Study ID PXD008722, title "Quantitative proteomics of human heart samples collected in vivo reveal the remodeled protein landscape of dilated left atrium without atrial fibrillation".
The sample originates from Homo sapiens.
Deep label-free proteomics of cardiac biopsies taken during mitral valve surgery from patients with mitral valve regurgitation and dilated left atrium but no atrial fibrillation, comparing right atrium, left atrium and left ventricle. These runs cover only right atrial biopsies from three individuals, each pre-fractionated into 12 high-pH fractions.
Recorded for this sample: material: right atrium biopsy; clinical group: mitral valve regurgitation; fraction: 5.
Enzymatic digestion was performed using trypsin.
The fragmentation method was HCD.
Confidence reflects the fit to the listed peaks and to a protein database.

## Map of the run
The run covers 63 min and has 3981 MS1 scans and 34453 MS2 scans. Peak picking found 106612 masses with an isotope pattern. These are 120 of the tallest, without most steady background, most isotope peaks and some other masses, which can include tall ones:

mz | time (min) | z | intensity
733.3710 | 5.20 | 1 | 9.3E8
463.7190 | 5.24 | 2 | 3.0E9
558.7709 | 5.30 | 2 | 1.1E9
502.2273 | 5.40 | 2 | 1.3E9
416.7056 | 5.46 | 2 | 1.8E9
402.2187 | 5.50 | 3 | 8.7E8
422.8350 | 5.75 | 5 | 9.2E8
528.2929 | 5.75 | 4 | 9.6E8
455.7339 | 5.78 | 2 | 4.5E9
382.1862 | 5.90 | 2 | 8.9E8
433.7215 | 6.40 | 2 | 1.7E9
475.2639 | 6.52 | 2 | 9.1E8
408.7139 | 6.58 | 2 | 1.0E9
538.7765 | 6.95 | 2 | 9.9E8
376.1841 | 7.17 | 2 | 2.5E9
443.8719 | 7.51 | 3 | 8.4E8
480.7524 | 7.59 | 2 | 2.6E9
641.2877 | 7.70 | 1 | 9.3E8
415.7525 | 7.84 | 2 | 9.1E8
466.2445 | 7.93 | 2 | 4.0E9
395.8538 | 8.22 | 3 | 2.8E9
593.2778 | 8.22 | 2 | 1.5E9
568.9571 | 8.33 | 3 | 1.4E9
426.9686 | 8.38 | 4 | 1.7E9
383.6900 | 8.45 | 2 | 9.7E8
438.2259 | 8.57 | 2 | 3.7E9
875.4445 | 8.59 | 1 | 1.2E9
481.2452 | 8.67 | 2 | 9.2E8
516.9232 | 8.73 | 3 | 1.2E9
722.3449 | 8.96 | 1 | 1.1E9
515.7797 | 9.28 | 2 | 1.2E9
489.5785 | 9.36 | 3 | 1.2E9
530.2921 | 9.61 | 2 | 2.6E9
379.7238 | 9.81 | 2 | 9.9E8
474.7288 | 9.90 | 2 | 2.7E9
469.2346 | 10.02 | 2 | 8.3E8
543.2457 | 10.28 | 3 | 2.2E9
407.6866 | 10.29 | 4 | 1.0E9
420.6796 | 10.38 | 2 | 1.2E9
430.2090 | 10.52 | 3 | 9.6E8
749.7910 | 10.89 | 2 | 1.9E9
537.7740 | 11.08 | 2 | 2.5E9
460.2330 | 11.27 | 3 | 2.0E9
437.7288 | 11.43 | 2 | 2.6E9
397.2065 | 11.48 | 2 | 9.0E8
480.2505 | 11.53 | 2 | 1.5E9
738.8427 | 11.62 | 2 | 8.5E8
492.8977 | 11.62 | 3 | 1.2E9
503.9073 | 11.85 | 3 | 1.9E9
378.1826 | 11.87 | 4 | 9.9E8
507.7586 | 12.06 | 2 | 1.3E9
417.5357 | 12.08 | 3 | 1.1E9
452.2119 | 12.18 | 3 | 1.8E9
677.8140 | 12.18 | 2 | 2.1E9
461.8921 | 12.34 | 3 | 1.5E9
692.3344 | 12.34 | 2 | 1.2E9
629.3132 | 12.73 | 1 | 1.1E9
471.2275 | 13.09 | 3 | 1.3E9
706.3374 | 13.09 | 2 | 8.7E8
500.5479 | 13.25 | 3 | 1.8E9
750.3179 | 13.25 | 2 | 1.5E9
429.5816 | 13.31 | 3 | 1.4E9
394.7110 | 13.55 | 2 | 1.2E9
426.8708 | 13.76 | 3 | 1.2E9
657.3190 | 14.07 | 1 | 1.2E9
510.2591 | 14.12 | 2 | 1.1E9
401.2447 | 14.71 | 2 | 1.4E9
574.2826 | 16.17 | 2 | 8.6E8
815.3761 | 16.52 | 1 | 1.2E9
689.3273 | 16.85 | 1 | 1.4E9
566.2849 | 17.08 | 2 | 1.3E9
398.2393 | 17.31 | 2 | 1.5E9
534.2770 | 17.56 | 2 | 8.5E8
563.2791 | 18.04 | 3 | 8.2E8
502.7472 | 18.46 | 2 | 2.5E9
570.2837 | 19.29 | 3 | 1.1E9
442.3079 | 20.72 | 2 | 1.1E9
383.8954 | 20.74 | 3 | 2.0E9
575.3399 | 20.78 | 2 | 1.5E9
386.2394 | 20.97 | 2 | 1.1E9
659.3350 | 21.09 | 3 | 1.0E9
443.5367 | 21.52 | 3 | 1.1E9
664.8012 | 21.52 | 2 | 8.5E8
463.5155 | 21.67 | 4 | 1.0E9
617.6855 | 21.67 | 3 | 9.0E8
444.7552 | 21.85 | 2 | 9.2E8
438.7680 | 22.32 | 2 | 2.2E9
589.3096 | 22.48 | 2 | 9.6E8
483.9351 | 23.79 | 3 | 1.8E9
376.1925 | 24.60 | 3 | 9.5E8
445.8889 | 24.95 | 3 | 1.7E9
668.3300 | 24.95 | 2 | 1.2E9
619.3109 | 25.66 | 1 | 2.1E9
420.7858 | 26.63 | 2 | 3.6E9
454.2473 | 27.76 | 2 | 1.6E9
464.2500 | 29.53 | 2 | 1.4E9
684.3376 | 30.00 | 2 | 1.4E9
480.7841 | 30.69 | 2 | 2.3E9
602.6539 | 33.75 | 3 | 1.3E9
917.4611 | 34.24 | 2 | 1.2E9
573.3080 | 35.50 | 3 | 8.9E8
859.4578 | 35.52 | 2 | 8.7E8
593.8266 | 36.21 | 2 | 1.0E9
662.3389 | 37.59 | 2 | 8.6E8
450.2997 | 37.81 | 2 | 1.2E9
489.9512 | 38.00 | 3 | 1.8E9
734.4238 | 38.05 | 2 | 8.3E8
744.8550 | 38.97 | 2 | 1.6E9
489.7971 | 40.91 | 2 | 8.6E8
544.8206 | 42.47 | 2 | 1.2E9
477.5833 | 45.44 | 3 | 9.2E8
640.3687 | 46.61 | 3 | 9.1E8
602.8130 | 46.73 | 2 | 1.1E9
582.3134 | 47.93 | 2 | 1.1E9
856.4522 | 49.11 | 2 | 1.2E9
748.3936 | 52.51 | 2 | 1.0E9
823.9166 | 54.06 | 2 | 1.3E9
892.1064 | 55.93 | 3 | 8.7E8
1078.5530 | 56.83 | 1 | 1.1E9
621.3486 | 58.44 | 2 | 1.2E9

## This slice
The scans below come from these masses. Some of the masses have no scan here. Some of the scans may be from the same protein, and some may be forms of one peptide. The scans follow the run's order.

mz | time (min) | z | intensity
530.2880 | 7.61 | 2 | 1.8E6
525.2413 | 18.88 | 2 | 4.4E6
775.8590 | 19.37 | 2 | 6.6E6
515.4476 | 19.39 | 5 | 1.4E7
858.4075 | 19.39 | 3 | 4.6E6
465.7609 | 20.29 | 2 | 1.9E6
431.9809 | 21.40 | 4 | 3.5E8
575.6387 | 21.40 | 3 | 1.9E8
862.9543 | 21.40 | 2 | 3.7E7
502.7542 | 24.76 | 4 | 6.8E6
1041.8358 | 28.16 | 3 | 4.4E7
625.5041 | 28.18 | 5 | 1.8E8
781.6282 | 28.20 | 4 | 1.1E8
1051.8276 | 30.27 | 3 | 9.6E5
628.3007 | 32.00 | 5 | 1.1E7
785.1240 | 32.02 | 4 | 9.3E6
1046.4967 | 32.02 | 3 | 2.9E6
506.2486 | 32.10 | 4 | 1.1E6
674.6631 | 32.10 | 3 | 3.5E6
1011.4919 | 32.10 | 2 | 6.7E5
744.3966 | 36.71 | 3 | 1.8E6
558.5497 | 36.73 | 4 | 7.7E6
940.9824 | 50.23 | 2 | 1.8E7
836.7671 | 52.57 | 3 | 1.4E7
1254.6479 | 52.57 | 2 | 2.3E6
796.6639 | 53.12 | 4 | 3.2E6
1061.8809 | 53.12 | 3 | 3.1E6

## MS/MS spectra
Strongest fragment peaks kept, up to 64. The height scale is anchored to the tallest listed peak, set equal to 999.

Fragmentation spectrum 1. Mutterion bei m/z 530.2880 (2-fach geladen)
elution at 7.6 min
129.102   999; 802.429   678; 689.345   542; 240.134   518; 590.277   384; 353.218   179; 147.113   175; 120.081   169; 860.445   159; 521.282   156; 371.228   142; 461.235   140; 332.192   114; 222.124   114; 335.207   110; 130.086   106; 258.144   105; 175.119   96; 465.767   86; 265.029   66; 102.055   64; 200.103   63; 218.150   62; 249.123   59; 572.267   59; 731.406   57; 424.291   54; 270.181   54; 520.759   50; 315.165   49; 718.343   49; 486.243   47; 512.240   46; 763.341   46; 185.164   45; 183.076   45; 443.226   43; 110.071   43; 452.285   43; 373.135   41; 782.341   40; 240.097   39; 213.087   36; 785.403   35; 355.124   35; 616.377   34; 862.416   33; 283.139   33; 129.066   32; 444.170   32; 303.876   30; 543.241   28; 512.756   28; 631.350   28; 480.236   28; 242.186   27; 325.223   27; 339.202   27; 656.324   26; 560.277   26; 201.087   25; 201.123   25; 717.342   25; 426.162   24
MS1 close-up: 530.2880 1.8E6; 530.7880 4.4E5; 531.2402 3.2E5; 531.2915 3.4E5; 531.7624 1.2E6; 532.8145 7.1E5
Best hit: EKLVEENAK [confident, 99%]
Peak assignments:
129.102   999 (y1-H2O+); 802.429   678 (y7+); 689.345   542 (y6+); 240.134   518 (b2-H2O+); 590.277   384 (y5+); 353.218   179 (b3-H2O+); 147.113   175 (y1+); 120.081   169 (none); 860.445   159 (none); 521.282   156 (precursor-H2O++); 371.228   142 (b3+); 461.235   140 (y4+); 332.192   114 (y3+); 222.124   114 (none); 335.207   110 (none); 130.086   106 (y1-NH3+); 258.144   105 (b2+); 175.119   96 (none); 465.767   86 (y8++); 265.029   66 (none); 102.055   64 (a1+); 200.103   63 (none); 218.150   62 (y2+); 249.123   59 (none); 572.267   59 (y5-H2O+); 731.406   57 (none); 424.291   54 (none); 270.181   54 (none); 520.759   50 (none); 315.165   49 (y3-NH3+); 718.343   49 (none); 486.243   47 (none); 512.240   46 (none); 763.341   46 (none); 185.164   45 (none); 183.076   45 (none); 443.226   43 (y4-H2O+); 110.071   43 (none); 452.285   43 (b4-H2O+); 373.135   41 (int EEN); 782.341   40 (none); 240.097   39 (none); 213.087   36 (none); 785.403   35 (y7-NH3+); 355.124   35 (int EEN-H2O); 616.377   34 (none); 862.416   33 (none); 283.139   33 (none); 129.066   32 (none); 444.170   32 (int EENA); 303.876   30 (none); 543.241   28 (none); 512.756   28 (none); 631.350   28 (none); 480.236   28 (none); 242.186   27 (int KL); 325.223   27 (none); 339.202   27 (none); 656.324   26 (none); 560.277   26 (none); 201.087   25 (none); 201.123   25 (y2-NH3+); 717.342   25 (none); 426.162   24 (none)

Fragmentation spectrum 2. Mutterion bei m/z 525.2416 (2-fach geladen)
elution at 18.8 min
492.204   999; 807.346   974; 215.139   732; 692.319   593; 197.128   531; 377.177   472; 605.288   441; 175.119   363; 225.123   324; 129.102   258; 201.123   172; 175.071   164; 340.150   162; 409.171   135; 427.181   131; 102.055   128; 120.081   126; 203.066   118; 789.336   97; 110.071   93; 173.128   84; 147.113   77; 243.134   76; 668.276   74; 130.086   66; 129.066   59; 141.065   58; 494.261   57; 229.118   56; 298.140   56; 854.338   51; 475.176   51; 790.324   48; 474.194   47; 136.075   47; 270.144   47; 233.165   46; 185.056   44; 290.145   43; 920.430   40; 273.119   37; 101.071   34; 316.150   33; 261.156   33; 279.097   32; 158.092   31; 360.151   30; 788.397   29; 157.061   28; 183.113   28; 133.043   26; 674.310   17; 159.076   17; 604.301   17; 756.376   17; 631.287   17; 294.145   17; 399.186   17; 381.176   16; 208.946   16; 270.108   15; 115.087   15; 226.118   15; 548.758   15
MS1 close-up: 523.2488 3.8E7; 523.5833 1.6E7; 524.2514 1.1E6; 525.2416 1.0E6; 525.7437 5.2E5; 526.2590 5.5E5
Best hit: ELDSLN(+0.98)SDR [confident, 99%]
Peak assignments:
492.204   999 (y4+); 807.346   974 (y7+); 215.139   732 (a2+); 692.319   593 (y6+); 197.128   531 (none); 377.177   472 (y3+); 605.288   441 (y5+); 175.119   363 (y1+); 225.123   324 (b2-H2O+); 129.102   258 (none); 201.123   172 (int SL); 175.071   164 (int DS-CO); 340.150   162 (b3-H2O+); 409.171   135 (none); 427.181   131 (b4-H2O+); 102.055   128 (a1+); 120.081   126 (none); 203.066   118 (int DS); 789.336   97 (y7-H2O+); 110.071   93 (none); 173.128   84 (int SL-CO); 147.113   77 (none); 243.134   76 (b2+); 668.276   74 (none); 130.086   66 (none); 129.066   59 (none); 141.065   58 (none); 494.261   57 (none); 229.118   56 (int LD); 298.140   56 (int LDS-H2O); 854.338   51 (none); 475.176   51 (y4-NH3+); 790.324   48 (y7-NH3+); 474.194   47 (y4-H2O+); 136.075   47 (none); 270.144   47 (none); 233.165   46 (none); 185.056   44 (int DS-H2O); 290.145   43 (y2+); 920.430   40 (y8+); 273.119   37 (y2-NH3+); 101.071   34 (none); 316.150   33 (int LDS); 261.156   33 (none); 279.097   32 (none); 158.092   31 (y1-NH3+); 360.151   30 (y3-NH3+); 788.397   29 (none); 157.061   28 (none); 183.113   28 (int SL-H2O); 133.043   26 (none); 674.310   17 (y6-H2O+); 159.076   17 (none); 604.301   17 (none); 756.376   17 (none); 631.287   17 (none); 294.145   17 (y5-H2O++); 399.186   17 (none); 381.176   16 (none); 208.946   16 (none); 270.108   15 (none); 115.087   15 (none); 226.118   15 (none); 548.758   15 (none)

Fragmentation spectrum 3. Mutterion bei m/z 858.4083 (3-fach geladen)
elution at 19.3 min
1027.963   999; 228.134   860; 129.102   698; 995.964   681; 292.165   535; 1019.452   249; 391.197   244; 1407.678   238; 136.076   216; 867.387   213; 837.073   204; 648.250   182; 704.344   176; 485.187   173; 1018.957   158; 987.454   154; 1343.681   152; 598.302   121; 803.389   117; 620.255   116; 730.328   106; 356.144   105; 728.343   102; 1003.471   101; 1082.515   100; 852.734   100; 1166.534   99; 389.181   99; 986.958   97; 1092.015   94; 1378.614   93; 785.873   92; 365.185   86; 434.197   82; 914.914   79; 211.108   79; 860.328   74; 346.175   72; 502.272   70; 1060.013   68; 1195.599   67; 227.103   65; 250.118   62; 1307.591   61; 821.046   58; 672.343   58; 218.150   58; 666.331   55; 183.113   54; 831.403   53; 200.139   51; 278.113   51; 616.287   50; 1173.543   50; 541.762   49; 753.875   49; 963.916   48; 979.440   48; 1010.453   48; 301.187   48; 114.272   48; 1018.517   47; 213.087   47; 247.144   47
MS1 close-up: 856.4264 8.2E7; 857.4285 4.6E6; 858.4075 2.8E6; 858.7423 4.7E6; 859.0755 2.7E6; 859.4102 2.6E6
Best hit: LNYKPEEEYPDLSKHNNHM(+15.99)AK [confident, 99%]
Peak assignments:
1027.963   999 (y17++); 228.134   860 (b2+); 129.102   698 (y1-H2O+); 995.964   681 (y17-CH4SO++); 292.165   535 (int YK); 1019.452   249 (y17-NH3++); 391.197   244 (b3+); 1407.678   238 (y12+); 136.076   216 (imm(Y)); 867.387   213 (y7+); 837.073   204 (precursor-CH4SO+++); 648.250   182 (int PEEEY); 704.344   176 (y12++); 485.187   173 (int PEEE); 1018.957   158 (y17-H2O++); 987.454   154 (none); 1343.681   152 (y12-CH4SO+); 598.302   121 (y10++); 803.389   117 (y7-CH4SO+); 620.255   116 (none); 730.328   106 (y6+); 356.144   105 (int PEE); 728.343   102 (y18+++); 1003.471   101 (b8+); 1082.515   100 (y9+); 852.734   100 (precursor-NH3+++); 1166.534   99 (b9+); 389.181   99 (none); 986.958   97 (none); 1092.015   94 (y18++); 1378.614   93 (b11+); 785.873   92 (y13++); 365.185   86 (y3+); 434.197   82 (y7++); 914.914   79 (y15++); 211.108   79 (b2-NH3+); 860.328   74 (none); 346.175   72 (none); 502.272   70 (none); 1060.013   68 (y18-CH4SO++); 1195.599   67 (y10+); 227.103   65 (int PE); 250.118   62 (int NY-CO); 1307.591   61 (none); 821.046   58 (none); 672.343   58 (y12-CH4SO++); 218.150   58 (y2+); 666.331   55 (y6-CH4SO+); 183.113   54 (none); 831.403   53 (none); 200.139   51 (a2+); 278.113   51 (int NY); 616.287   50 (y5+); 1173.543   50 (y19++); 541.762   49 (y9++); 753.875   49 (y13-CH4SO++); 963.916   48 (none); 979.440   48 (y16++); 1010.453   48 (none); 301.187   48 (y3-CH4SO+); 114.272   48 (none); 1018.517   47 (y9-CH4SO+); 213.087   47 (int PD); 247.144   47 (none)

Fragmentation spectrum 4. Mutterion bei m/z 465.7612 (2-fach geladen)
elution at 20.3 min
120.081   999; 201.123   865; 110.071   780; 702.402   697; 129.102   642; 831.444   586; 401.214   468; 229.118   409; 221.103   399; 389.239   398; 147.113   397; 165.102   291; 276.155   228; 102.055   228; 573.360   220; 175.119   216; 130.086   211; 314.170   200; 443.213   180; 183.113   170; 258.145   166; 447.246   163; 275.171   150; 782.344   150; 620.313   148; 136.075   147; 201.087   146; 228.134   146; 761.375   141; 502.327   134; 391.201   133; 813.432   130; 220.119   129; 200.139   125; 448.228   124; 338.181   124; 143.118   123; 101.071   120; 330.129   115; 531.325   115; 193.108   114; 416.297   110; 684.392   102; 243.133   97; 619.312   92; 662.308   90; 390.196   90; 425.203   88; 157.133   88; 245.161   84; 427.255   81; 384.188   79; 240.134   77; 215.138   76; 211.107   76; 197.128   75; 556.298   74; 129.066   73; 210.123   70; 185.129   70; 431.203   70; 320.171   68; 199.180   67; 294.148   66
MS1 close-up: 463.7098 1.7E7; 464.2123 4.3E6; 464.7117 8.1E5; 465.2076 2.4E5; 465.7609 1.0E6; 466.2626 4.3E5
Best hit: VEEAILEK [confident, 99%]
Peak assignments:
120.081   999 (none); 201.123   865 (a2+); 110.071   780 (none); 702.402   697 (y6+); 129.102   642 (y1-H2O+); 831.444   586 (y7+); 401.214   468 (none); 229.118   409 (b2+); 221.103   399 (none); 389.239   398 (y3+); 147.113   397 (y1+); 165.102   291 (none); 276.155   228 (y2+); 102.055   228 (imm(E)); 573.360   220 (y5+); 175.119   216 (none); 130.086   211 (y1-NH3+); 314.170   200 (int EAI); 443.213   180 (int EEAI); 183.113   170 (none); 258.145   166 (y2-H2O+); 447.246   163 (none); 275.171   150 (none); 782.344   150 (none); 620.313   148 (none); 136.075   147 (none); 201.087   146 (none); 228.134   146 (none); 761.375   141 (none); 502.327   134 (y4+); 391.201   133 (none); 813.432   130 (y7-H2O+); 220.119   129 (none); 200.139   125 (none); 448.228   124 (none); 338.181   124 (none); 143.118   123 (none); 101.071   120 (none); 330.129   115 (int EEA); 531.325   115 (none); 193.108   114 (none); 416.297   110 (none); 684.392   102 (y6-H2O+); 243.133   97 (none); 619.312   92 (none); 662.308   90 (none); 390.196   90 (none); 425.203   88 (none); 157.133   88 (none); 245.161   84 (none); 427.255   81 (int EAIL); 384.188   79 (none); 240.134   77 (none); 215.138   76 (none); 211.107   76 (b2-H2O+); 197.128   75 (none); 556.298   74 (none); 129.066   73 (none); 210.123   70 (none); 185.129   70 (none); 431.203   70 (none); 320.171   68 (none); 199.180   67 (none); 294.148   66 (none)

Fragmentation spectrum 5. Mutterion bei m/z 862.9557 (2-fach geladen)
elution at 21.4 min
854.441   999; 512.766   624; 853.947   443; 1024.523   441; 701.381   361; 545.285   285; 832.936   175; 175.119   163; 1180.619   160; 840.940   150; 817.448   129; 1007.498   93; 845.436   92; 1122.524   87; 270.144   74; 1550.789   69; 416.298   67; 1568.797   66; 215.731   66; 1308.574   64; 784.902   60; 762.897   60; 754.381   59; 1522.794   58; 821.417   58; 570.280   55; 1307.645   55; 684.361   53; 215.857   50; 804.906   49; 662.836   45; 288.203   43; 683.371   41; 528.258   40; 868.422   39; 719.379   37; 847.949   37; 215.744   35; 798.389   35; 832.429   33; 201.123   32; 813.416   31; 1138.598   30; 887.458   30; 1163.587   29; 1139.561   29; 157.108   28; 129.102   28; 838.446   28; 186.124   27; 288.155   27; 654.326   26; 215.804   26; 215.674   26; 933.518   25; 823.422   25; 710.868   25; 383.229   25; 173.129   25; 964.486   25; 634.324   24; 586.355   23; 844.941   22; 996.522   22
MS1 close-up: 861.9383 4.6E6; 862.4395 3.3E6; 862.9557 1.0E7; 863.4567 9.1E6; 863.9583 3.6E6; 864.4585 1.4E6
Best hit: VTSLGKDWHRPC(+57.02)LR [confident, 99%]
Peak assignments:
854.441   999 (precursor-NH3++); 512.766   624 (b9++); 853.947   443 (precursor-H2O++); 1024.523   441 (b9+); 701.381   361 (b7+); 545.285   285 (y4+); 832.936   175 (none); 175.119   163 (y1+); 1180.619   160 (b10+); 840.940   150 (none); 817.448   129 (none); 1007.498   93 (b9-NH3+); 845.436   92 (none); 1122.524   87 (y8-NH3+); 270.144   74 (b3-H2O+); 1550.789   69 (b13+); 416.298   67 (none); 1568.797   66 (none); 215.731   66 (none); 1308.574   64 (none); 784.902   60 (none); 762.897   60 (y12++); 754.381   59 (y12-NH3++); 1522.794   58 (a13+); 821.417   58 (y6-NH3+); 570.280   55 (y8++); 1307.645   55 (y10-NH3+); 684.361   53 (b7-NH3+); 215.857   50 (none); 804.906   49 (y13-NH3++); 662.836   45 (y10++); 288.203   43 (y2+); 683.371   41 (b7-H2O+); 528.258   40 (y4-NH3+); 868.422   39 (none); 719.379   37 (y11++); 847.949   37 (none); 215.744   35 (none); 798.389   35 (none); 832.429   33 (none); 201.123   32 (b2+); 813.416   31 (y13++); 1138.598   30 (none); 887.458   30 (b8+); 1163.587   29 (b10-NH3+); 1139.561   29 (y8+); 157.108   28 (y1-H2O+); 129.102   28 (none); 838.446   28 (y6+); 186.124   27 (int GK); 288.155   27 (b3+); 654.326   26 (y10-NH3++); 215.804   26 (none); 215.674   26 (none); 933.518   25 (none); 823.422   25 (none); 710.868   25 (y11-NH3++); 383.229   25 (b4-H2O+); 173.129   25 (a2+); 964.486   25 (none); 634.324   24 (y9++); 586.355   23 (b6+); 844.941   22 (none); 996.522   22 (a9+)

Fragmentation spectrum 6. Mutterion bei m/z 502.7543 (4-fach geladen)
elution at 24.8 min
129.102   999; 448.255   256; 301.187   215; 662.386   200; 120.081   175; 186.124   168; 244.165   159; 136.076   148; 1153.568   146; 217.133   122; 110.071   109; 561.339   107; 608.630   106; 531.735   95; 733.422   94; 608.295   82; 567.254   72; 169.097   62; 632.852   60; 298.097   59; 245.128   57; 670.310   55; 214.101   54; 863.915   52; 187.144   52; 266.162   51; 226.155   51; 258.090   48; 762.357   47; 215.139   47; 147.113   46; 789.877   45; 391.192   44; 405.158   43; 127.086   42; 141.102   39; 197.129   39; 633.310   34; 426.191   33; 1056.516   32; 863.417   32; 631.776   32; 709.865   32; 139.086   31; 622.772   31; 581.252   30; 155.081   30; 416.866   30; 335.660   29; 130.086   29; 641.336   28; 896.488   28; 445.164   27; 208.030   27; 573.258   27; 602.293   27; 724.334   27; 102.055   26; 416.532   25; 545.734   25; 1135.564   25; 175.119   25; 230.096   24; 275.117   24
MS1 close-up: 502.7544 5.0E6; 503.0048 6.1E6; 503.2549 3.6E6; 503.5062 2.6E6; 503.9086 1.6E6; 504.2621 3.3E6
Best hit: GKPFC(+57.02)HKPC(+57.02)YATLFGPK [confident, 99%]
Peak assignments:
129.102   999 (y1-H2O+); 448.255   256 (y4+); 301.187   215 (y3+); 662.386   200 (y6+); 120.081   175 (imm(F)); 186.124   168 (b2+); 244.165   159 (y2+); 136.076   148 (imm(Y)); 1153.568   146 (y10+); 217.133   122 (int PF-CO); 110.071   109 (imm(H)); 561.339   107 (y5+); 608.630   106 (y15+++ isotope); 531.735   95 (none); 733.422   94 (y7+); 608.295   82 (y15+++); 567.254   72 (none); 169.097   62 (b2-NH3+); 632.852   60 (none); 298.097   59 (int C(+57.02)H); 245.128   57 (int PF); 670.310   55 (int PFC(+57.02)HK); 214.101   54 (none); 863.915   52 (y14++ isotope); 187.144   52 (int TL-CO); 266.162   51 (int HK); 226.155   51 (y2-H2O+); 258.090   48 (int PC(+57.02)); 762.357   47 (none); 215.139   47 (int TL); 147.113   46 (y1+); 789.877   45 (y13++); 391.192   44 (none); 405.158   43 (int PFC(+57.02)); 127.086   42 (int GP-CO); 141.102   39 (none); 197.129   39 (int TL-H2O); 633.310   34 (none); 426.191   33 (int C(+57.02)HK); 1056.516   32 (y9+); 863.417   32 (y14++); 631.776   32 (none); 709.865   32 (y12++); 139.086   31 (none); 622.772   31 (none); 581.252   30 (none); 155.081   30 (int GP); 416.866   30 (none); 335.660   29 (none); 130.086   29 (y1-NH3+); 641.336   28 (y11++); 896.488   28 (y8+); 445.164   27 (int FC(+57.02)H); 208.030   27 (none); 573.258   27 (int FC(+57.02)HK); 602.293   27 (none); 724.334   27 (b12++); 102.055   26 (none); 416.532   25 (none); 545.734   25 (none); 1135.564   25 (y10-H2O+); 175.119   25 (none); 230.096   24 (int PC(+57.02)-CO); 275.117   24 (none)

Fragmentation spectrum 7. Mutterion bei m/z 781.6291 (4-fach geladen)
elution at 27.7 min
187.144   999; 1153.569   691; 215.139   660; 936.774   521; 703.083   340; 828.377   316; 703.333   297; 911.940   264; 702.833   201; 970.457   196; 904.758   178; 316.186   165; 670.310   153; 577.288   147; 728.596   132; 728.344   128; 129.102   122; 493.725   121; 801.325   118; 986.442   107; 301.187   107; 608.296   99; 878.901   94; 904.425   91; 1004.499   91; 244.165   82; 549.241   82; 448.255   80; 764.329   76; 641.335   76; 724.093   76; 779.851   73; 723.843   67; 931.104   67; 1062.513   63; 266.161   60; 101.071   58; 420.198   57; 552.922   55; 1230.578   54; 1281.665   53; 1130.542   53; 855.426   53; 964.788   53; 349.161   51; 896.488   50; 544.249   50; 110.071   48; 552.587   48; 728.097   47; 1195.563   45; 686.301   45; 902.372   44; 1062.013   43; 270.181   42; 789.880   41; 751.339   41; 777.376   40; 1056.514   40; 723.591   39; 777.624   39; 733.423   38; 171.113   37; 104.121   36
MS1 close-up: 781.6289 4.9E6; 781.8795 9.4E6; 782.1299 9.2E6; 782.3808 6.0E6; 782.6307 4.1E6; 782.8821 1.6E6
Relative to scan 6, the neutral mass is about 1115.50 Da heavier. Recurring here: that scan's y4+, y7+, y8+, y9+, y10+, y11++, y13++ and y15+++.
Best hit: TLTPGGHAEHDGKPFC(+57.02)HKPC(+57.02)YATLFGPK [confident, 99%]
Peak assignments:
187.144   999 (a2+); 1153.569   691 (y10+); 215.139   660 (b2+); 936.774   521 (y25+++); 703.083   340 (y25++++ isotope); 828.377   316 (none); 703.333   297 (y25++++ 2nd isotope); 911.940   264 (y15++); 702.833   201 (y25++++); 970.457   196 (y26+++); 904.758   178 (y24+++ isotope); 316.186   165 (b3+); 670.310   153 (int PFC(+57.02)HK); 577.288   147 (y10++); 728.596   132 (y26++++ 2nd isotope); 728.344   128 (y26++++ isotope); 129.102   122 (y1-H2O+); 493.725   121 (none); 801.325   118 (none); 986.442   107 (none); 301.187   107 (y3+); 608.296   99 (y15+++); 878.901   94 (none); 904.425   91 (y24+++); 1004.499   91 (y17++); 244.165   82 (y2+); 549.241   82 (int PGGHAE); 448.255   80 (y4+); 764.329   76 (none); 641.335   76 (y11++); 724.093   76 (none); 779.851   73 (none); 723.843   67 (none); 931.104   67 (none); 1062.513   63 (y18++ isotope); 266.161   60 (int HK); 101.071   58 (none); 420.198   57 (int PGGHA); 552.922   55 (none); 1230.578   54 (y21++); 1281.665   53 (y11+); 1130.542   53 (y19++); 855.426   53 (none); 964.788   53 (none); 349.161   51 (int PGGH); 896.488   50 (y8+); 544.249   50 (none); 110.071   48 (imm(H)); 552.587   48 (none); 728.097   47 (y26++++); 1195.563   45 (none); 686.301   45 (none); 902.372   44 (none); 1062.013   43 (y18++); 270.181   42 (none); 789.880   41 (y13++); 751.339   41 (none); 777.376   40 (precursor-NH3++++); 1056.514   40 (y9+); 723.591   39 (none); 777.624   39 (precursor-NH3++++ isotope); 733.423   38 (y7+); 171.113   37 (none); 104.121   36 (none)

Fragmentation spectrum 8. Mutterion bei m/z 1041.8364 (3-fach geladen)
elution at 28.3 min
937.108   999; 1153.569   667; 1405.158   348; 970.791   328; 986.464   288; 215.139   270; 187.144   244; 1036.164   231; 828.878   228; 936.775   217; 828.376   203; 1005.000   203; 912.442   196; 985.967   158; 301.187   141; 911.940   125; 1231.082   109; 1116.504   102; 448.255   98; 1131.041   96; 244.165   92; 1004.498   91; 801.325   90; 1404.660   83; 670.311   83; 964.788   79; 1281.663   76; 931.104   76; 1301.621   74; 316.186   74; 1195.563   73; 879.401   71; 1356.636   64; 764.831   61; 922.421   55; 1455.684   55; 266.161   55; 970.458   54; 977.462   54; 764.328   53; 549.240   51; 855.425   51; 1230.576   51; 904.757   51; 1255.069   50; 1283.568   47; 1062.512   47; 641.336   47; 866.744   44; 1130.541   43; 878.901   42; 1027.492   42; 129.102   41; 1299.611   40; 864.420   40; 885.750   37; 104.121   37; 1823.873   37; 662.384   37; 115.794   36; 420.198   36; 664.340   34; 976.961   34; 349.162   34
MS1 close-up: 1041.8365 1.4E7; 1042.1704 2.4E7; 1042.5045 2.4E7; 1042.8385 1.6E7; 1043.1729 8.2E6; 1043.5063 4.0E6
The same neutral mass as scan 7, at another charge. Recurring here: that scan's y11+, y11++, y15++, y17++, y19++, y21++, y25+++ and y26+++.
Best hit: TLTPGGHAEHDGKPFC(+57.02)HKPC(+57.02)YATLFGPK [probable, 90%]
Peak assignments:
937.108   999 (none); 1153.569   667 (y10+); 1405.158   348 (none); 970.791   328 (none); 986.464   288 (b18++ isotope); 215.139   270 (b2+); 187.144   244 (a2+); 1036.164   231 (precursor-NH3+++); 828.878   228 (none); 936.775   217 (y25+++); 828.376   203 (none); 1005.000   203 (y17++ isotope); 912.442   196 (y15++ isotope); 985.967   158 (b18++); 301.187   141 (y3+); 911.940   125 (y15++); 1231.082   109 (y21++ isotope); 1116.504   102 (b11+); 448.255   98 (y4+); 1131.041   96 (y19++ isotope); 244.165   92 (y2+); 1004.498   91 (y17++); 801.325   90 (none); 1404.660   83 (y25++); 670.311   83 (int PFC(+57.02)HK); 964.788   79 (none); 1281.663   76 (y11+); 931.104   76 (none); 1301.621   74 (b13+); 316.186   74 (b3+); 1195.563   73 (none); 879.401   71 (none); 1356.636   64 (none); 764.831   61 (none); 922.421   55 (none); 1455.684   55 (none); 266.161   55 (none); 970.458   54 (y26+++); 977.462   54 (b18-NH3++); 764.328   53 (none); 549.240   51 (int PGGHAE); 855.425   51 (none); 1230.576   51 (y21++); 904.757   51 (none); 1255.069   50 (none); 1283.568   47 (none); 1062.512   47 (none); 641.336   47 (y11++); 866.744   44 (none); 1130.541   43 (y19++); 878.901   42 (none); 1027.492   42 (none); 129.102   41 (y1-H2O+); 1299.611   40 (none); 864.420   40 (b9+); 885.750   37 (none); 104.121   37 (none); 1823.873   37 (none); 662.384   37 (y6+); 115.794   36 (none); 420.198   36 (int PGGHA); 664.340   34 (b7+); 976.961   34 (b18-H2O++); 349.162   34 (int PGGH)

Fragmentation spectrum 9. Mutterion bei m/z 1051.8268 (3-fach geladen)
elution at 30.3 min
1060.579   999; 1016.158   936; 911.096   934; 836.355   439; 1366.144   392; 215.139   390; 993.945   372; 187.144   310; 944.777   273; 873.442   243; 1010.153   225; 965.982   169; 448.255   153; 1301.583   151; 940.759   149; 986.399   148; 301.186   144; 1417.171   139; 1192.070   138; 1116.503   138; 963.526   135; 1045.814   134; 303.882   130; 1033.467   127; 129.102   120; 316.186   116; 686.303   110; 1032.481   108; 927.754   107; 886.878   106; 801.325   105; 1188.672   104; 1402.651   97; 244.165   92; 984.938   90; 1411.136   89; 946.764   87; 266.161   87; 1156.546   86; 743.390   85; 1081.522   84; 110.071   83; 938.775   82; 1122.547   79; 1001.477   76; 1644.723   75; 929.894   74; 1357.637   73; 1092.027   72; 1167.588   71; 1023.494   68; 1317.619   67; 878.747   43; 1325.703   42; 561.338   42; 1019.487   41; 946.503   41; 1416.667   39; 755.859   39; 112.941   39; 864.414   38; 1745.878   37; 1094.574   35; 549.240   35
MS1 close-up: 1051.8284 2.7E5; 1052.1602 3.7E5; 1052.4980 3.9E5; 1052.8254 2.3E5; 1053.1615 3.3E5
Best hit: TLTPGGHAEHDGQPYC(+57.02)HKP(+15.99)C(+57.02)YGILFGPK [unlikely, 35%]; alternatively none of these [likely, 65%]
Peak assignments:
1060.579   999 (none); 1016.158   936 (none); 911.096   934 (none); 836.355   439 (none); 1366.144   392 (none); 215.139   390 (b2+); 993.945   372 (b18++); 187.144   310 (a2+); 944.777   273 (none); 873.442   243 (none); 1010.153   225 (none); 965.982   169 (none); 448.255   153 (y4+); 1301.583   151 (b13+); 940.759   149 (none); 986.399   148 (none); 301.186   144 (y3+); 1417.171   139 (none); 1192.070   138 (none); 1116.503   138 (b11+); 963.526   135 (none); 1045.814   134 (precursor-H2O+++); 303.882   130 (none); 1033.467   127 (none); 129.102   120 (y1-H2O+); 316.186   116 (b3+); 686.303   110 (int PYC(+57.02)HK); 1032.481   108 (none); 927.754   107 (none); 886.878   106 (none); 801.325   105 (none); 1188.672   104 (none); 1402.651   97 (none); 244.165   92 (y2+); 984.938   90 (b18-H2O++); 1411.136   89 (y25-NH3++); 946.764   87 (y25+++); 266.161   87 (none); 1156.546   86 (none); 743.390   85 (none); 1081.522   84 (none); 110.071   83 (imm(H)); 938.775   82 (none); 1122.547   79 (none); 1001.477   76 (b10+); 1644.723   75 (none); 929.894   74 (b17++); 1357.637   73 (none); 1092.027   72 (none); 1167.588   71 (y10+); 1023.494   68 (none); 1317.619   67 (none); 878.747   43 (none); 1325.703   42 (none); 561.338   42 (y5+); 1019.487   41 (y17++); 946.503   41 (none); 1416.667   39 (none); 755.859   39 (none); 112.941   39 (none); 864.414   38 (b9+); 1745.878   37 (none); 1094.574   35 (none); 549.240   35 (int PGGHAE)

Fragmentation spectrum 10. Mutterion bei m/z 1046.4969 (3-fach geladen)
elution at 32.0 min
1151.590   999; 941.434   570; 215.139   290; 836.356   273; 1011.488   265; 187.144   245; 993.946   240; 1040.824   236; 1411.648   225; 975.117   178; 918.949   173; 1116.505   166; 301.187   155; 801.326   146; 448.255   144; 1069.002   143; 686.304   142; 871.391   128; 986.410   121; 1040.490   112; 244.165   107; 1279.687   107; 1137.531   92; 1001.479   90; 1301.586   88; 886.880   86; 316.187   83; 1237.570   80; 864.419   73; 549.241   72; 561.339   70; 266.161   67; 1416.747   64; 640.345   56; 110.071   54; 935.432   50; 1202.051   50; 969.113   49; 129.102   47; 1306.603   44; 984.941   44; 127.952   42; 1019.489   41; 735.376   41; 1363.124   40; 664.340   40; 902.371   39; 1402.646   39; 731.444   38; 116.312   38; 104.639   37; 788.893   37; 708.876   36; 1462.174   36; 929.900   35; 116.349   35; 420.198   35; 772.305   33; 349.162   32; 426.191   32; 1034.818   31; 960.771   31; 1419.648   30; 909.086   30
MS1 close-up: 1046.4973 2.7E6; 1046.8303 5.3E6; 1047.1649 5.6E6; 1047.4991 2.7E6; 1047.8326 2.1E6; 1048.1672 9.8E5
Best hit: TLTPGGHAEHDGQPYC(+57.02)HKPC(+57.02)YGILFGPK [confident, 99%]
Peak assignments:
1151.590   999 (y10+); 941.434   570 (y25+++); 215.139   290 (b2+); 836.356   273 (none); 1011.488   265 (y17++); 187.144   245 (a2+); 993.946   240 (b18++); 1040.824   236 (precursor-NH3+++); 1411.648   225 (y25++); 975.117   178 (y26+++); 918.949   173 (y15++); 1116.505   166 (b11+); 301.187   155 (y3+); 801.326   146 (none); 448.255   144 (y4+); 1069.002   143 (y18++); 686.304   142 (int PYC(+57.02)HK); 871.391   128 (none); 986.410   121 (none); 1040.490   112 (precursor-H2O+++); 244.165   107 (y2+); 1279.687   107 (y11+); 1137.531   92 (y19++); 1001.479   90 (b10+); 1301.586   88 (b13+); 886.880   86 (none); 316.187   83 (b3+); 1237.570   80 (y21++); 864.419   73 (b9+); 549.241   72 (int PGGHAE); 561.339   70 (y5+); 266.161   67 (int HK); 1416.747   64 (y12+); 640.345   56 (y11++); 110.071   54 (imm(H)); 935.432   50 (none); 1202.051   50 (y20++); 969.113   49 (none); 129.102   47 (y1-H2O+); 1306.603   44 (none); 984.941   44 (b18-H2O++); 127.952   42 (none); 1019.489   41 (none); 735.376   41 (b8+); 1363.124   40 (y24++); 664.340   40 (b7+); 902.371   39 (none); 1402.646   39 (y25-H2O++); 731.444   38 (y7+); 116.312   38 (none); 104.639   37 (none); 788.893   37 (y13++); 708.876   36 (y12++); 1462.174   36 (y26++); 929.900   35 (b17++); 116.349   35 (none); 420.198   35 (int PGGHA); 772.305   33 (none); 349.162   32 (int PGGH); 426.191   32 (int C(+57.02)HK); 1034.818   31 (none); 960.771   31 (none); 1419.648   30 (none); 909.086   30 (none)

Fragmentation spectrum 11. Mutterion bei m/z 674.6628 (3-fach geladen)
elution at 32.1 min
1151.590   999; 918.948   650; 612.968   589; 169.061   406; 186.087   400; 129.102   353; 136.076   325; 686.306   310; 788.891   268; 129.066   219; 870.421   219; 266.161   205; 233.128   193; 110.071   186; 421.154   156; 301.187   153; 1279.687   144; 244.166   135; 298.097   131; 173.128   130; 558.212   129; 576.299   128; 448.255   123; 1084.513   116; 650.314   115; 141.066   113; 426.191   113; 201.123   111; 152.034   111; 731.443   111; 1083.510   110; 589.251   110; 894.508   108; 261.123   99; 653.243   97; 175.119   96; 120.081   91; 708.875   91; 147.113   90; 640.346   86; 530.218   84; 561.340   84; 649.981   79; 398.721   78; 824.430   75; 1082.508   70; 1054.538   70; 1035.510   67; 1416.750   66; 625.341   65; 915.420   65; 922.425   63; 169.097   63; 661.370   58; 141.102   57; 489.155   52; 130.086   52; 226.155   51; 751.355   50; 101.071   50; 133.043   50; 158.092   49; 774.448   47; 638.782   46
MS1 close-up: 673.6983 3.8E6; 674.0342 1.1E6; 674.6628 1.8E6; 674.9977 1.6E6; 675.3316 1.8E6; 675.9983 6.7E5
Compared with scan 10, the neutral mass is about 1115.50 Da lighter. The peaks in common include that scan's y7+, y10+, y11+, y11++, y12+, y12++, y13++ and y15++. Shifted by that mass: that scan's b13+ to 186.087 (b2+ here).
Best hit: GQPYC(+57.02)HKPC(+57.02)YGILFGPK [confident, 99%]
Peak assignments:
1151.590   999 (y10+); 918.948   650 (y15++); 612.968   589 (y15+++); 169.061   406 (b2-NH3+); 186.087   400 (b2+); 129.102   353 (y1-H2O+); 136.076   325 (imm(Y)); 686.306   310 (int PYC(+57.02)HK); 788.891   268 (y13++); 129.066   219 (none); 870.421   219 (y14++); 266.161   205 (int HK); 233.128   193 (int PY-CO); 110.071   186 (imm(H)); 421.154   156 (int PYC(+57.02)); 301.187   153 (y3+); 1279.687   144 (y11+); 244.166   135 (y2+); 298.097   131 (int C(+57.02)H); 173.128   130 (none); 558.212   129 (int PYC(+57.02)H); 576.299   128 (y10++); 448.255   123 (y4+); 1084.513   116 (none); 650.314   115 (none); 141.066   113 (none); 426.191   113 (int C(+57.02)HK); 201.123   111 (none); 152.034   111 (none); 731.443   111 (y7+); 1083.510   110 (none); 589.251   110 (int YC(+57.02)HK); 894.508   108 (y8+); 261.123   99 (int PY); 653.243   97 (none); 175.119   96 (none); 120.081   91 (imm(F)); 708.875   91 (y12++); 147.113   90 (y1+); 640.346   86 (y11++); 530.218   84 (none); 561.340   84 (y5+); 649.981   79 (none); 398.721   78 (none); 824.430   75 (none); 1082.508   70 (none); 1054.538   70 (y9+); 1035.510   67 (none); 1416.750   66 (y12+); 625.341   65 (none); 915.420   65 (none); 922.425   63 (none); 169.097   63 (none); 661.370   58 (none); 141.102   57 (none); 489.155   52 (none); 130.086   52 (y1-NH3+); 226.155   51 (y2-H2O+); 751.355   50 (none); 101.071   50 (imm(Q)); 133.043   50 (imm(C(cam))); 158.092   49 (a2+); 774.448   47 (none); 638.782   46 (none)

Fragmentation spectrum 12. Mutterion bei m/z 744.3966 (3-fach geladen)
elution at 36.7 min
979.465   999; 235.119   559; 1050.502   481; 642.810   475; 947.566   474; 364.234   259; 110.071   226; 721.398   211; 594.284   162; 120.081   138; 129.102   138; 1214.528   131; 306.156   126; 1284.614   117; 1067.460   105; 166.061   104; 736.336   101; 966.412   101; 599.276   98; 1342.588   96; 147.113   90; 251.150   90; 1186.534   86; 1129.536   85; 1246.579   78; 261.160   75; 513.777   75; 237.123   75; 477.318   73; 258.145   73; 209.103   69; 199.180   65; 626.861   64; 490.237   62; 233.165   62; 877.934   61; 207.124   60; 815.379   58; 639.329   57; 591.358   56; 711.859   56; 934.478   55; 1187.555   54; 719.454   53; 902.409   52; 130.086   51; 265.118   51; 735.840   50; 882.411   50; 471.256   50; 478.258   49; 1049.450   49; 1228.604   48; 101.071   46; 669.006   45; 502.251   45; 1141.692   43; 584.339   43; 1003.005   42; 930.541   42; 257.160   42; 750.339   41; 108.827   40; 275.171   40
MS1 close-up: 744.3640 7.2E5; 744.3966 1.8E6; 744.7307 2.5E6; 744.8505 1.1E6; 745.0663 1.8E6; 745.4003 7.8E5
Best hit: LIHLNKIDPHAPNEMLYGR [confident, 99%]
Peak assignments:
979.465   999 (y8+); 235.119   559 (int PH); 1050.502   481 (y9+); 642.810   475 (y11++); 947.566   474 (b8+); 364.234   259 (b3+); 110.071   226 (imm(H)); 721.398   211 (none); 594.284   162 (y10++); 120.081   138 (none); 129.102   138 (none); 1214.528   131 (none); 306.156   126 (int PHA); 1284.614   117 (y11+); 1067.460   105 (none); 166.061   104 (none); 736.336   101 (none); 966.412   101 (none); 599.276   98 (none); 1342.588   96 (none); 147.113   90 (none); 251.150   90 (int IH); 1186.534   86 (none); 1129.536   85 (none); 1246.579   78 (none); 261.160   75 (none); 513.777   75 (none); 237.123   75 (none); 477.318   73 (b4+); 258.145   73 (none); 209.103   69 (int HA); 199.180   65 (a2+); 626.861   64 (b11++); 490.237   62 (y8++); 233.165   62 (none); 877.934   61 (y15++); 207.124   60 (int PH-CO); 815.379   58 (none); 639.329   57 (y5+); 591.358   56 (b5+); 711.859   56 (none); 934.478   55 (y16++); 1187.555   54 (y10+); 719.454   53 (b6+); 902.409   52 (none); 130.086   51 (none); 265.118   51 (none); 735.840   50 (none); 882.411   50 (y7+); 471.256   50 (int NKID); 478.258   49 (none); 1049.450   49 (none); 1228.604   48 (none); 101.071   46 (none); 669.006   45 (y17+++); 502.251   45 (none); 1141.692   43 (none); 584.339   43 (none); 1003.005   42 (y17++); 930.541   42 (b8-NH3+); 257.160   42 (none); 750.339   41 (none); 108.827   40 (none); 275.171   40 (none)
Likely also present: MREWFSETFQK, charge 2, m/z 744.85; its peaks: y1+ 147.113, y2+ 275.171, b5+ 750.339, b7+ 966.412, b8+ 1067.460, b9+ 1214.528, b10+ 1342.588

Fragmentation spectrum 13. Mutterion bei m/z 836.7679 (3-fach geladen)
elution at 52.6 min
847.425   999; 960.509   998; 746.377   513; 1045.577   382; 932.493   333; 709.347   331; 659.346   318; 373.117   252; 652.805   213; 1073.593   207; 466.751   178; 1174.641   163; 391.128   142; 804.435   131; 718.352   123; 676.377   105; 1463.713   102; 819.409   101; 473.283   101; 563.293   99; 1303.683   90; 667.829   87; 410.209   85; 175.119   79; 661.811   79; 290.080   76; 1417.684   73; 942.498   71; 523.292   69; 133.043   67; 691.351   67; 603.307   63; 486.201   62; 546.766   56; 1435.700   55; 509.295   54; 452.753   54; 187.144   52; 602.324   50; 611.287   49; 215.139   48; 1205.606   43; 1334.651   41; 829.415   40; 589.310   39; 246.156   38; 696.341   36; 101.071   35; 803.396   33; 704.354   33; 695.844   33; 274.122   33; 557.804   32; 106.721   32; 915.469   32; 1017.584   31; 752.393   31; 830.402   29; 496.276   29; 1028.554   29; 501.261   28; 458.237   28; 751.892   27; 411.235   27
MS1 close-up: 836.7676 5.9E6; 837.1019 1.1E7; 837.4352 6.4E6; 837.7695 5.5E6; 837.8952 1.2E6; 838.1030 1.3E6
Best hit: IPQSHIQQIC(+57.02)ETILTSGENLAR [confident, 99%]
Peak assignments:
847.425   999 (y8+); 960.509   998 (y9+); 746.377   513 (y7+); 1045.577   382 (b9+); 932.493   333 (b8+); 709.347   331 (b12-H2O++); 659.346   318 (y6+); 373.117   252 (int C(+57.02)ET-H2O); 652.805   213 (none); 1073.593   207 (y10+); 466.751   178 (b8++); 1174.641   163 (y11+); 391.128   142 (int C(+57.02)ET); 804.435   131 (b7+); 718.352   123 (b12++); 676.377   105 (b6+); 1463.713   102 (y13+); 819.409   101 (none); 473.283   101 (y4+); 563.293   99 (b5+); 1303.683   90 (y12+); 667.829   87 (b11++); 410.209   85 (none); 175.119   79 (y1+); 661.811   79 (none); 290.080   76 (int C(+57.02)E); 1417.684   73 (b12-H2O+); 942.498   71 (y9-H2O+); 523.292   69 (b9++); 133.043   67 (imm(C(cam))); 691.351   67 (int PQSHIQ); 603.307   63 (b10++); 486.201   62 (none); 546.766   56 (none); 1435.700   55 (b12+); 509.295   54 (none); 452.753   54 (none); 187.144   52 (int TI-CO); 602.324   50 (y5+); 611.287   49 (none); 215.139   48 (int TI); 1205.606   43 (b10+); 1334.651   41 (b11+); 829.415   40 (y8-H2O+); 589.310   39 (none); 246.156   38 (y2+); 696.341   36 (none); 101.071   35 (imm(Q)); 803.396   33 (none); 704.354   33 (none); 695.844   33 (none); 274.122   33 (int IC(+57.02)); 557.804   32 (none); 106.721   32 (none); 915.469   32 (b8-NH3+); 1017.584   31 (a9+); 752.393   31 (none); 830.402   29 (y8-NH3+); 496.276   29 (none); 1028.554   29 (b9-NH3+); 501.261   28 (none); 458.237   28 (b8-NH3++); 751.892   27 (none); 411.235   27 (none)

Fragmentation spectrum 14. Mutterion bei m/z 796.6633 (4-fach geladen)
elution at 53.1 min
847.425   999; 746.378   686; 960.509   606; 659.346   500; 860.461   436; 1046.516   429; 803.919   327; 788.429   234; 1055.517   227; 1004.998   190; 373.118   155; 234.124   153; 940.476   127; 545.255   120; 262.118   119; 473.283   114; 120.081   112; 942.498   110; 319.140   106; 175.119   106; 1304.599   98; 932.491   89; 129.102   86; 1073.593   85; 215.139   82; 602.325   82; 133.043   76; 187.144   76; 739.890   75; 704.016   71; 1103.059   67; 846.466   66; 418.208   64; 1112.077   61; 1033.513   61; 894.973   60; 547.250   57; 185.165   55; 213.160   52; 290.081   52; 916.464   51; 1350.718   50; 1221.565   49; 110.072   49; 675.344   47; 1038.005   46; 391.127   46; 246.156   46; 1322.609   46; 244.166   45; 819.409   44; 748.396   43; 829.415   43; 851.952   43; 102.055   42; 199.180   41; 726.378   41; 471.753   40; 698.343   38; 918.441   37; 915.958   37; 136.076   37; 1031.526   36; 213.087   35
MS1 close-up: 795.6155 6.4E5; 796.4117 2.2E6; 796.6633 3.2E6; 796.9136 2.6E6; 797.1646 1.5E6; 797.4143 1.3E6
Best hit: NFGVEKIPQSHIQQIC(+57.02)ETILTSGENLAR selected as M+1 [confident, 99%]
Peak assignments:
847.425   999 (y8+); 746.378   686 (y7+); 960.509   606 (y9+); 659.346   500 (y6+); 860.461   436 (b15++); 1046.516   429 (b18-H2O++); 803.919   327 (b14++); 788.429   234 (b7+); 1055.517   227 (b18++); 1004.998   190 (b17++); 373.118   155 (int C(+57.02)ET-H2O); 234.124   153 (a2+); 940.476   127 (b16++); 545.255   120 (none); 262.118   119 (b2+); 473.283   114 (y4+); 120.081   112 (imm(F)); 942.498   110 (y9-H2O+); 319.140   106 (b3+); 175.119   106 (y1+); 1304.599   98 (none); 932.491   89 (none); 129.102   86 (none); 1073.593   85 (y10+); 215.139   82 (int TI); 602.325   82 (y5+); 133.043   76 (imm(C(cam))); 187.144   76 (int TI-CO); 739.890   75 (b13++); 704.016   71 (b18+++); 1103.059   67 (b19-H2O++); 846.466   66 (none); 418.208   64 (b4+); 1112.077   61 (none); 1033.513   61 (y18-NH3++); 894.973   60 (none); 547.250   57 (b5+); 185.165   55 (none); 213.160   52 (none); 290.081   52 (int C(+57.02)E); 916.464   51 (none); 1350.718   50 (b12+); 1221.565   49 (none); 110.072   49 (imm(H)); 675.344   47 (b6+); 1038.005   46 (none); 391.127   46 (int C(+57.02)ET); 246.156   46 (y2+); 1322.609   46 (none); 244.166   45 (none); 819.409   44 (none); 748.396   43 (none); 829.415   43 (y8-H2O+); 851.952   43 (b15-NH3++); 102.055   42 (imm(E)); 199.180   41 (none); 726.378   41 (none); 471.753   40 (y9-H2O++); 698.343   38 (none); 918.441   37 (none); 915.958   37 (none); 136.076   37 (none); 1031.526   36 (none); 213.087   35 (none)

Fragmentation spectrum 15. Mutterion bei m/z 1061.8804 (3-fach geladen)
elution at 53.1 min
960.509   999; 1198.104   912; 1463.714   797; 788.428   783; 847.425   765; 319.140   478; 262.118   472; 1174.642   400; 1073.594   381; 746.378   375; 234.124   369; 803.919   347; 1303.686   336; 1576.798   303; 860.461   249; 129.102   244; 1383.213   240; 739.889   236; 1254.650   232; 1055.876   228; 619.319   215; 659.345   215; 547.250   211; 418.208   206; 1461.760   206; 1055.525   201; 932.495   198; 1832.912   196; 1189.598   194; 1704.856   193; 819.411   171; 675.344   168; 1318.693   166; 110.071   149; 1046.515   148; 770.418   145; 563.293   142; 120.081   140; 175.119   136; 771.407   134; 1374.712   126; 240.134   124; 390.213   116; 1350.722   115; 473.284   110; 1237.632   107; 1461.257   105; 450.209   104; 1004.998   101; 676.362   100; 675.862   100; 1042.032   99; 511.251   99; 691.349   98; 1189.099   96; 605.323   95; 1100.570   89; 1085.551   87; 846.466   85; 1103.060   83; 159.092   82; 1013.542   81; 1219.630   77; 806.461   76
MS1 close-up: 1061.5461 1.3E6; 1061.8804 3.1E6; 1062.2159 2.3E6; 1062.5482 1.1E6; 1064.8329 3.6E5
Best hit: NFGVEKIPQSHIQQIC(+57.02)ETILTSGENLAR selected as M+1 [confident, 99%]
Peak assignments:
960.509   999 (y9+); 1198.104   912 (y21++); 1463.714   797 (y13+); 788.428   783 (b7+); 847.425   765 (y8+); 319.140   478 (b3+); 262.118   472 (b2+); 1174.642   400 (y11+); 1073.594   381 (y10+); 746.378   375 (y7+); 234.124   369 (a2+); 803.919   347 (b14++); 1303.686   336 (y12+); 1576.798   303 (y14+); 860.461   249 (b15++); 129.102   244 (none); 1383.213   240 (y24++); 739.889   236 (b13++); 1254.650   232 (y22++); 1055.876   228 (precursor-NH3+++); 619.319   215 (b11++); 659.345   215 (y6+); 547.250   211 (b5+); 418.208   206 (b4+); 1461.760   206 (b13-NH3+); 1055.525   201 (b18++); 932.495   198 (none); 1832.912   196 (y16+); 1189.598   194 (y21-NH3++); 1704.856   193 (y15+); 819.411   171 (none); 675.344   168 (b6+); 1318.693   166 (y23++); 110.071   149 (imm(H)); 1046.515   148 (b18-H2O++); 770.418   145 (b7-H2O+); 563.293   142 (int PQSHI); 120.081   140 (imm(F)); 175.119   136 (y1+); 771.407   134 (b7-NH3+); 1374.712   126 (y24-NH3++); 240.134   124 (none); 390.213   116 (a4+); 1350.722   115 (b12+); 473.284   110 (y4+); 1237.632   107 (b11+); 1461.257   105 (y26++); 450.209   104 (int PQSH); 1004.998   101 (b17++); 676.362   100 (b12++ isotope); 675.862   100 (b12++); 1042.032   99 (y18++); 511.251   99 (none); 691.349   98 (int PQSHIQ); 1189.099   96 (y21-H2O++); 605.323   95 (none); 1100.570   89 (b10+); 1085.551   87 (y19++); 846.466   85 (none); 1103.060   83 (b19-H2O++); 159.092   82 (none); 1013.542   81 (b9+); 1219.630   77 (b11-H2O+); 806.461   76 (none)

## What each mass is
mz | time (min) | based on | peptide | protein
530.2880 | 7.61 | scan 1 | EKLVEENAK | UACA
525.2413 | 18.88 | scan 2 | ELDSLN(+0.98)SDR | BDH1
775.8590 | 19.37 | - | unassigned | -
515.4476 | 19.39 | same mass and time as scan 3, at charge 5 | LNYKPEEEYPDLSKHNNHM(+15.99)AK | CKM
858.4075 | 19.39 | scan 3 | LNYKPEEEYPDLSKHNNHM(+15.99)AK | CKM
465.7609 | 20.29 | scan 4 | VEEAILEK | CCDC127
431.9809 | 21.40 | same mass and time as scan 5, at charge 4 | VTSLGKDWHRPC(+57.02)LR | CRIP2
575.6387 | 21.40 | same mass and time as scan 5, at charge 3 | VTSLGKDWHRPC(+57.02)LR | CRIP2
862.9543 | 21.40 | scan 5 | VTSLGKDWHRPC(+57.02)LR | CRIP2
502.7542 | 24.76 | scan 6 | GKPFC(+57.02)HKPC(+57.02)YATLFGPK | CRIP2
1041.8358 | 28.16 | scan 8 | TLTPGGHAEHDGKPFC(+57.02)HKPC(+57.02)YATLFGPK | CRIP2
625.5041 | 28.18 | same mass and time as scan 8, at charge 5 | TLTPGGHAEHDGKPFC(+57.02)HKPC(+57.02)YATLFGPK | CRIP2
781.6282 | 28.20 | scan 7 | TLTPGGHAEHDGKPFC(+57.02)HKPC(+57.02)YATLFGPK | CRIP2
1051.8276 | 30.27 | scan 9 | TLTPGGHAEHDGQPYC(+57.02)HKP(+15.99)C(+57.02)YGILFGPK (only a guess) | CRIP2, if the peptide is right
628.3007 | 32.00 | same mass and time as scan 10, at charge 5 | TLTPGGHAEHDGQPYC(+57.02)HKPC(+57.02)YGILFGPK | CRIP2
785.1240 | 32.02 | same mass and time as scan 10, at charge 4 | TLTPGGHAEHDGQPYC(+57.02)HKPC(+57.02)YGILFGPK | CRIP2
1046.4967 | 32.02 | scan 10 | TLTPGGHAEHDGQPYC(+57.02)HKPC(+57.02)YGILFGPK | CRIP2
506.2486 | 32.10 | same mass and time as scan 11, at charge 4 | GQPYC(+57.02)HKPC(+57.02)YGILFGPK | CRIP2
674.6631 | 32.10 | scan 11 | GQPYC(+57.02)HKPC(+57.02)YGILFGPK | CRIP2
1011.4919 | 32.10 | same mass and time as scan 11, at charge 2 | GQPYC(+57.02)HKPC(+57.02)YGILFGPK | CRIP2
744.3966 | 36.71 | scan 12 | LIHLNKIDPHAPNEMLYGR | LANCL1
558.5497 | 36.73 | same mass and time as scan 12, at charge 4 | LIHLNKIDPHAPNEMLYGR | LANCL1
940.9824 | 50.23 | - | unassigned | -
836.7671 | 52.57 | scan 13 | IPQSHIQQIC(+57.02)ETILTSGENLAR | LANCL1
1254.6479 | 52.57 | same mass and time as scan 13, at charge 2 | IPQSHIQQIC(+57.02)ETILTSGENLAR | LANCL1
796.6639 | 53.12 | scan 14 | NFGVEKIPQSHIQQIC(+57.02)ETILTSGENLAR selected as M+1 | LANCL1
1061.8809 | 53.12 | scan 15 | NFGVEKIPQSHIQQIC(+57.02)ETILTSGENLAR selected as M+1 | LANCL1

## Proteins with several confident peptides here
- Scans 5, 6, 7, 8, 10 and 11: 5 peptides of Cysteine-rich protein 2 (CRIP2, P52943). These scans cover residues 38-65, 139-152 and 159-186 of its 208 residues. Scan 9 may belong here too.
- Scans 12, 13, 14 and 15: 3 peptides of Glutathione S-transferase LANCL1 (LANCL1, O43813). These scans cover residues 137-155 and 168-195 of its 399 residues.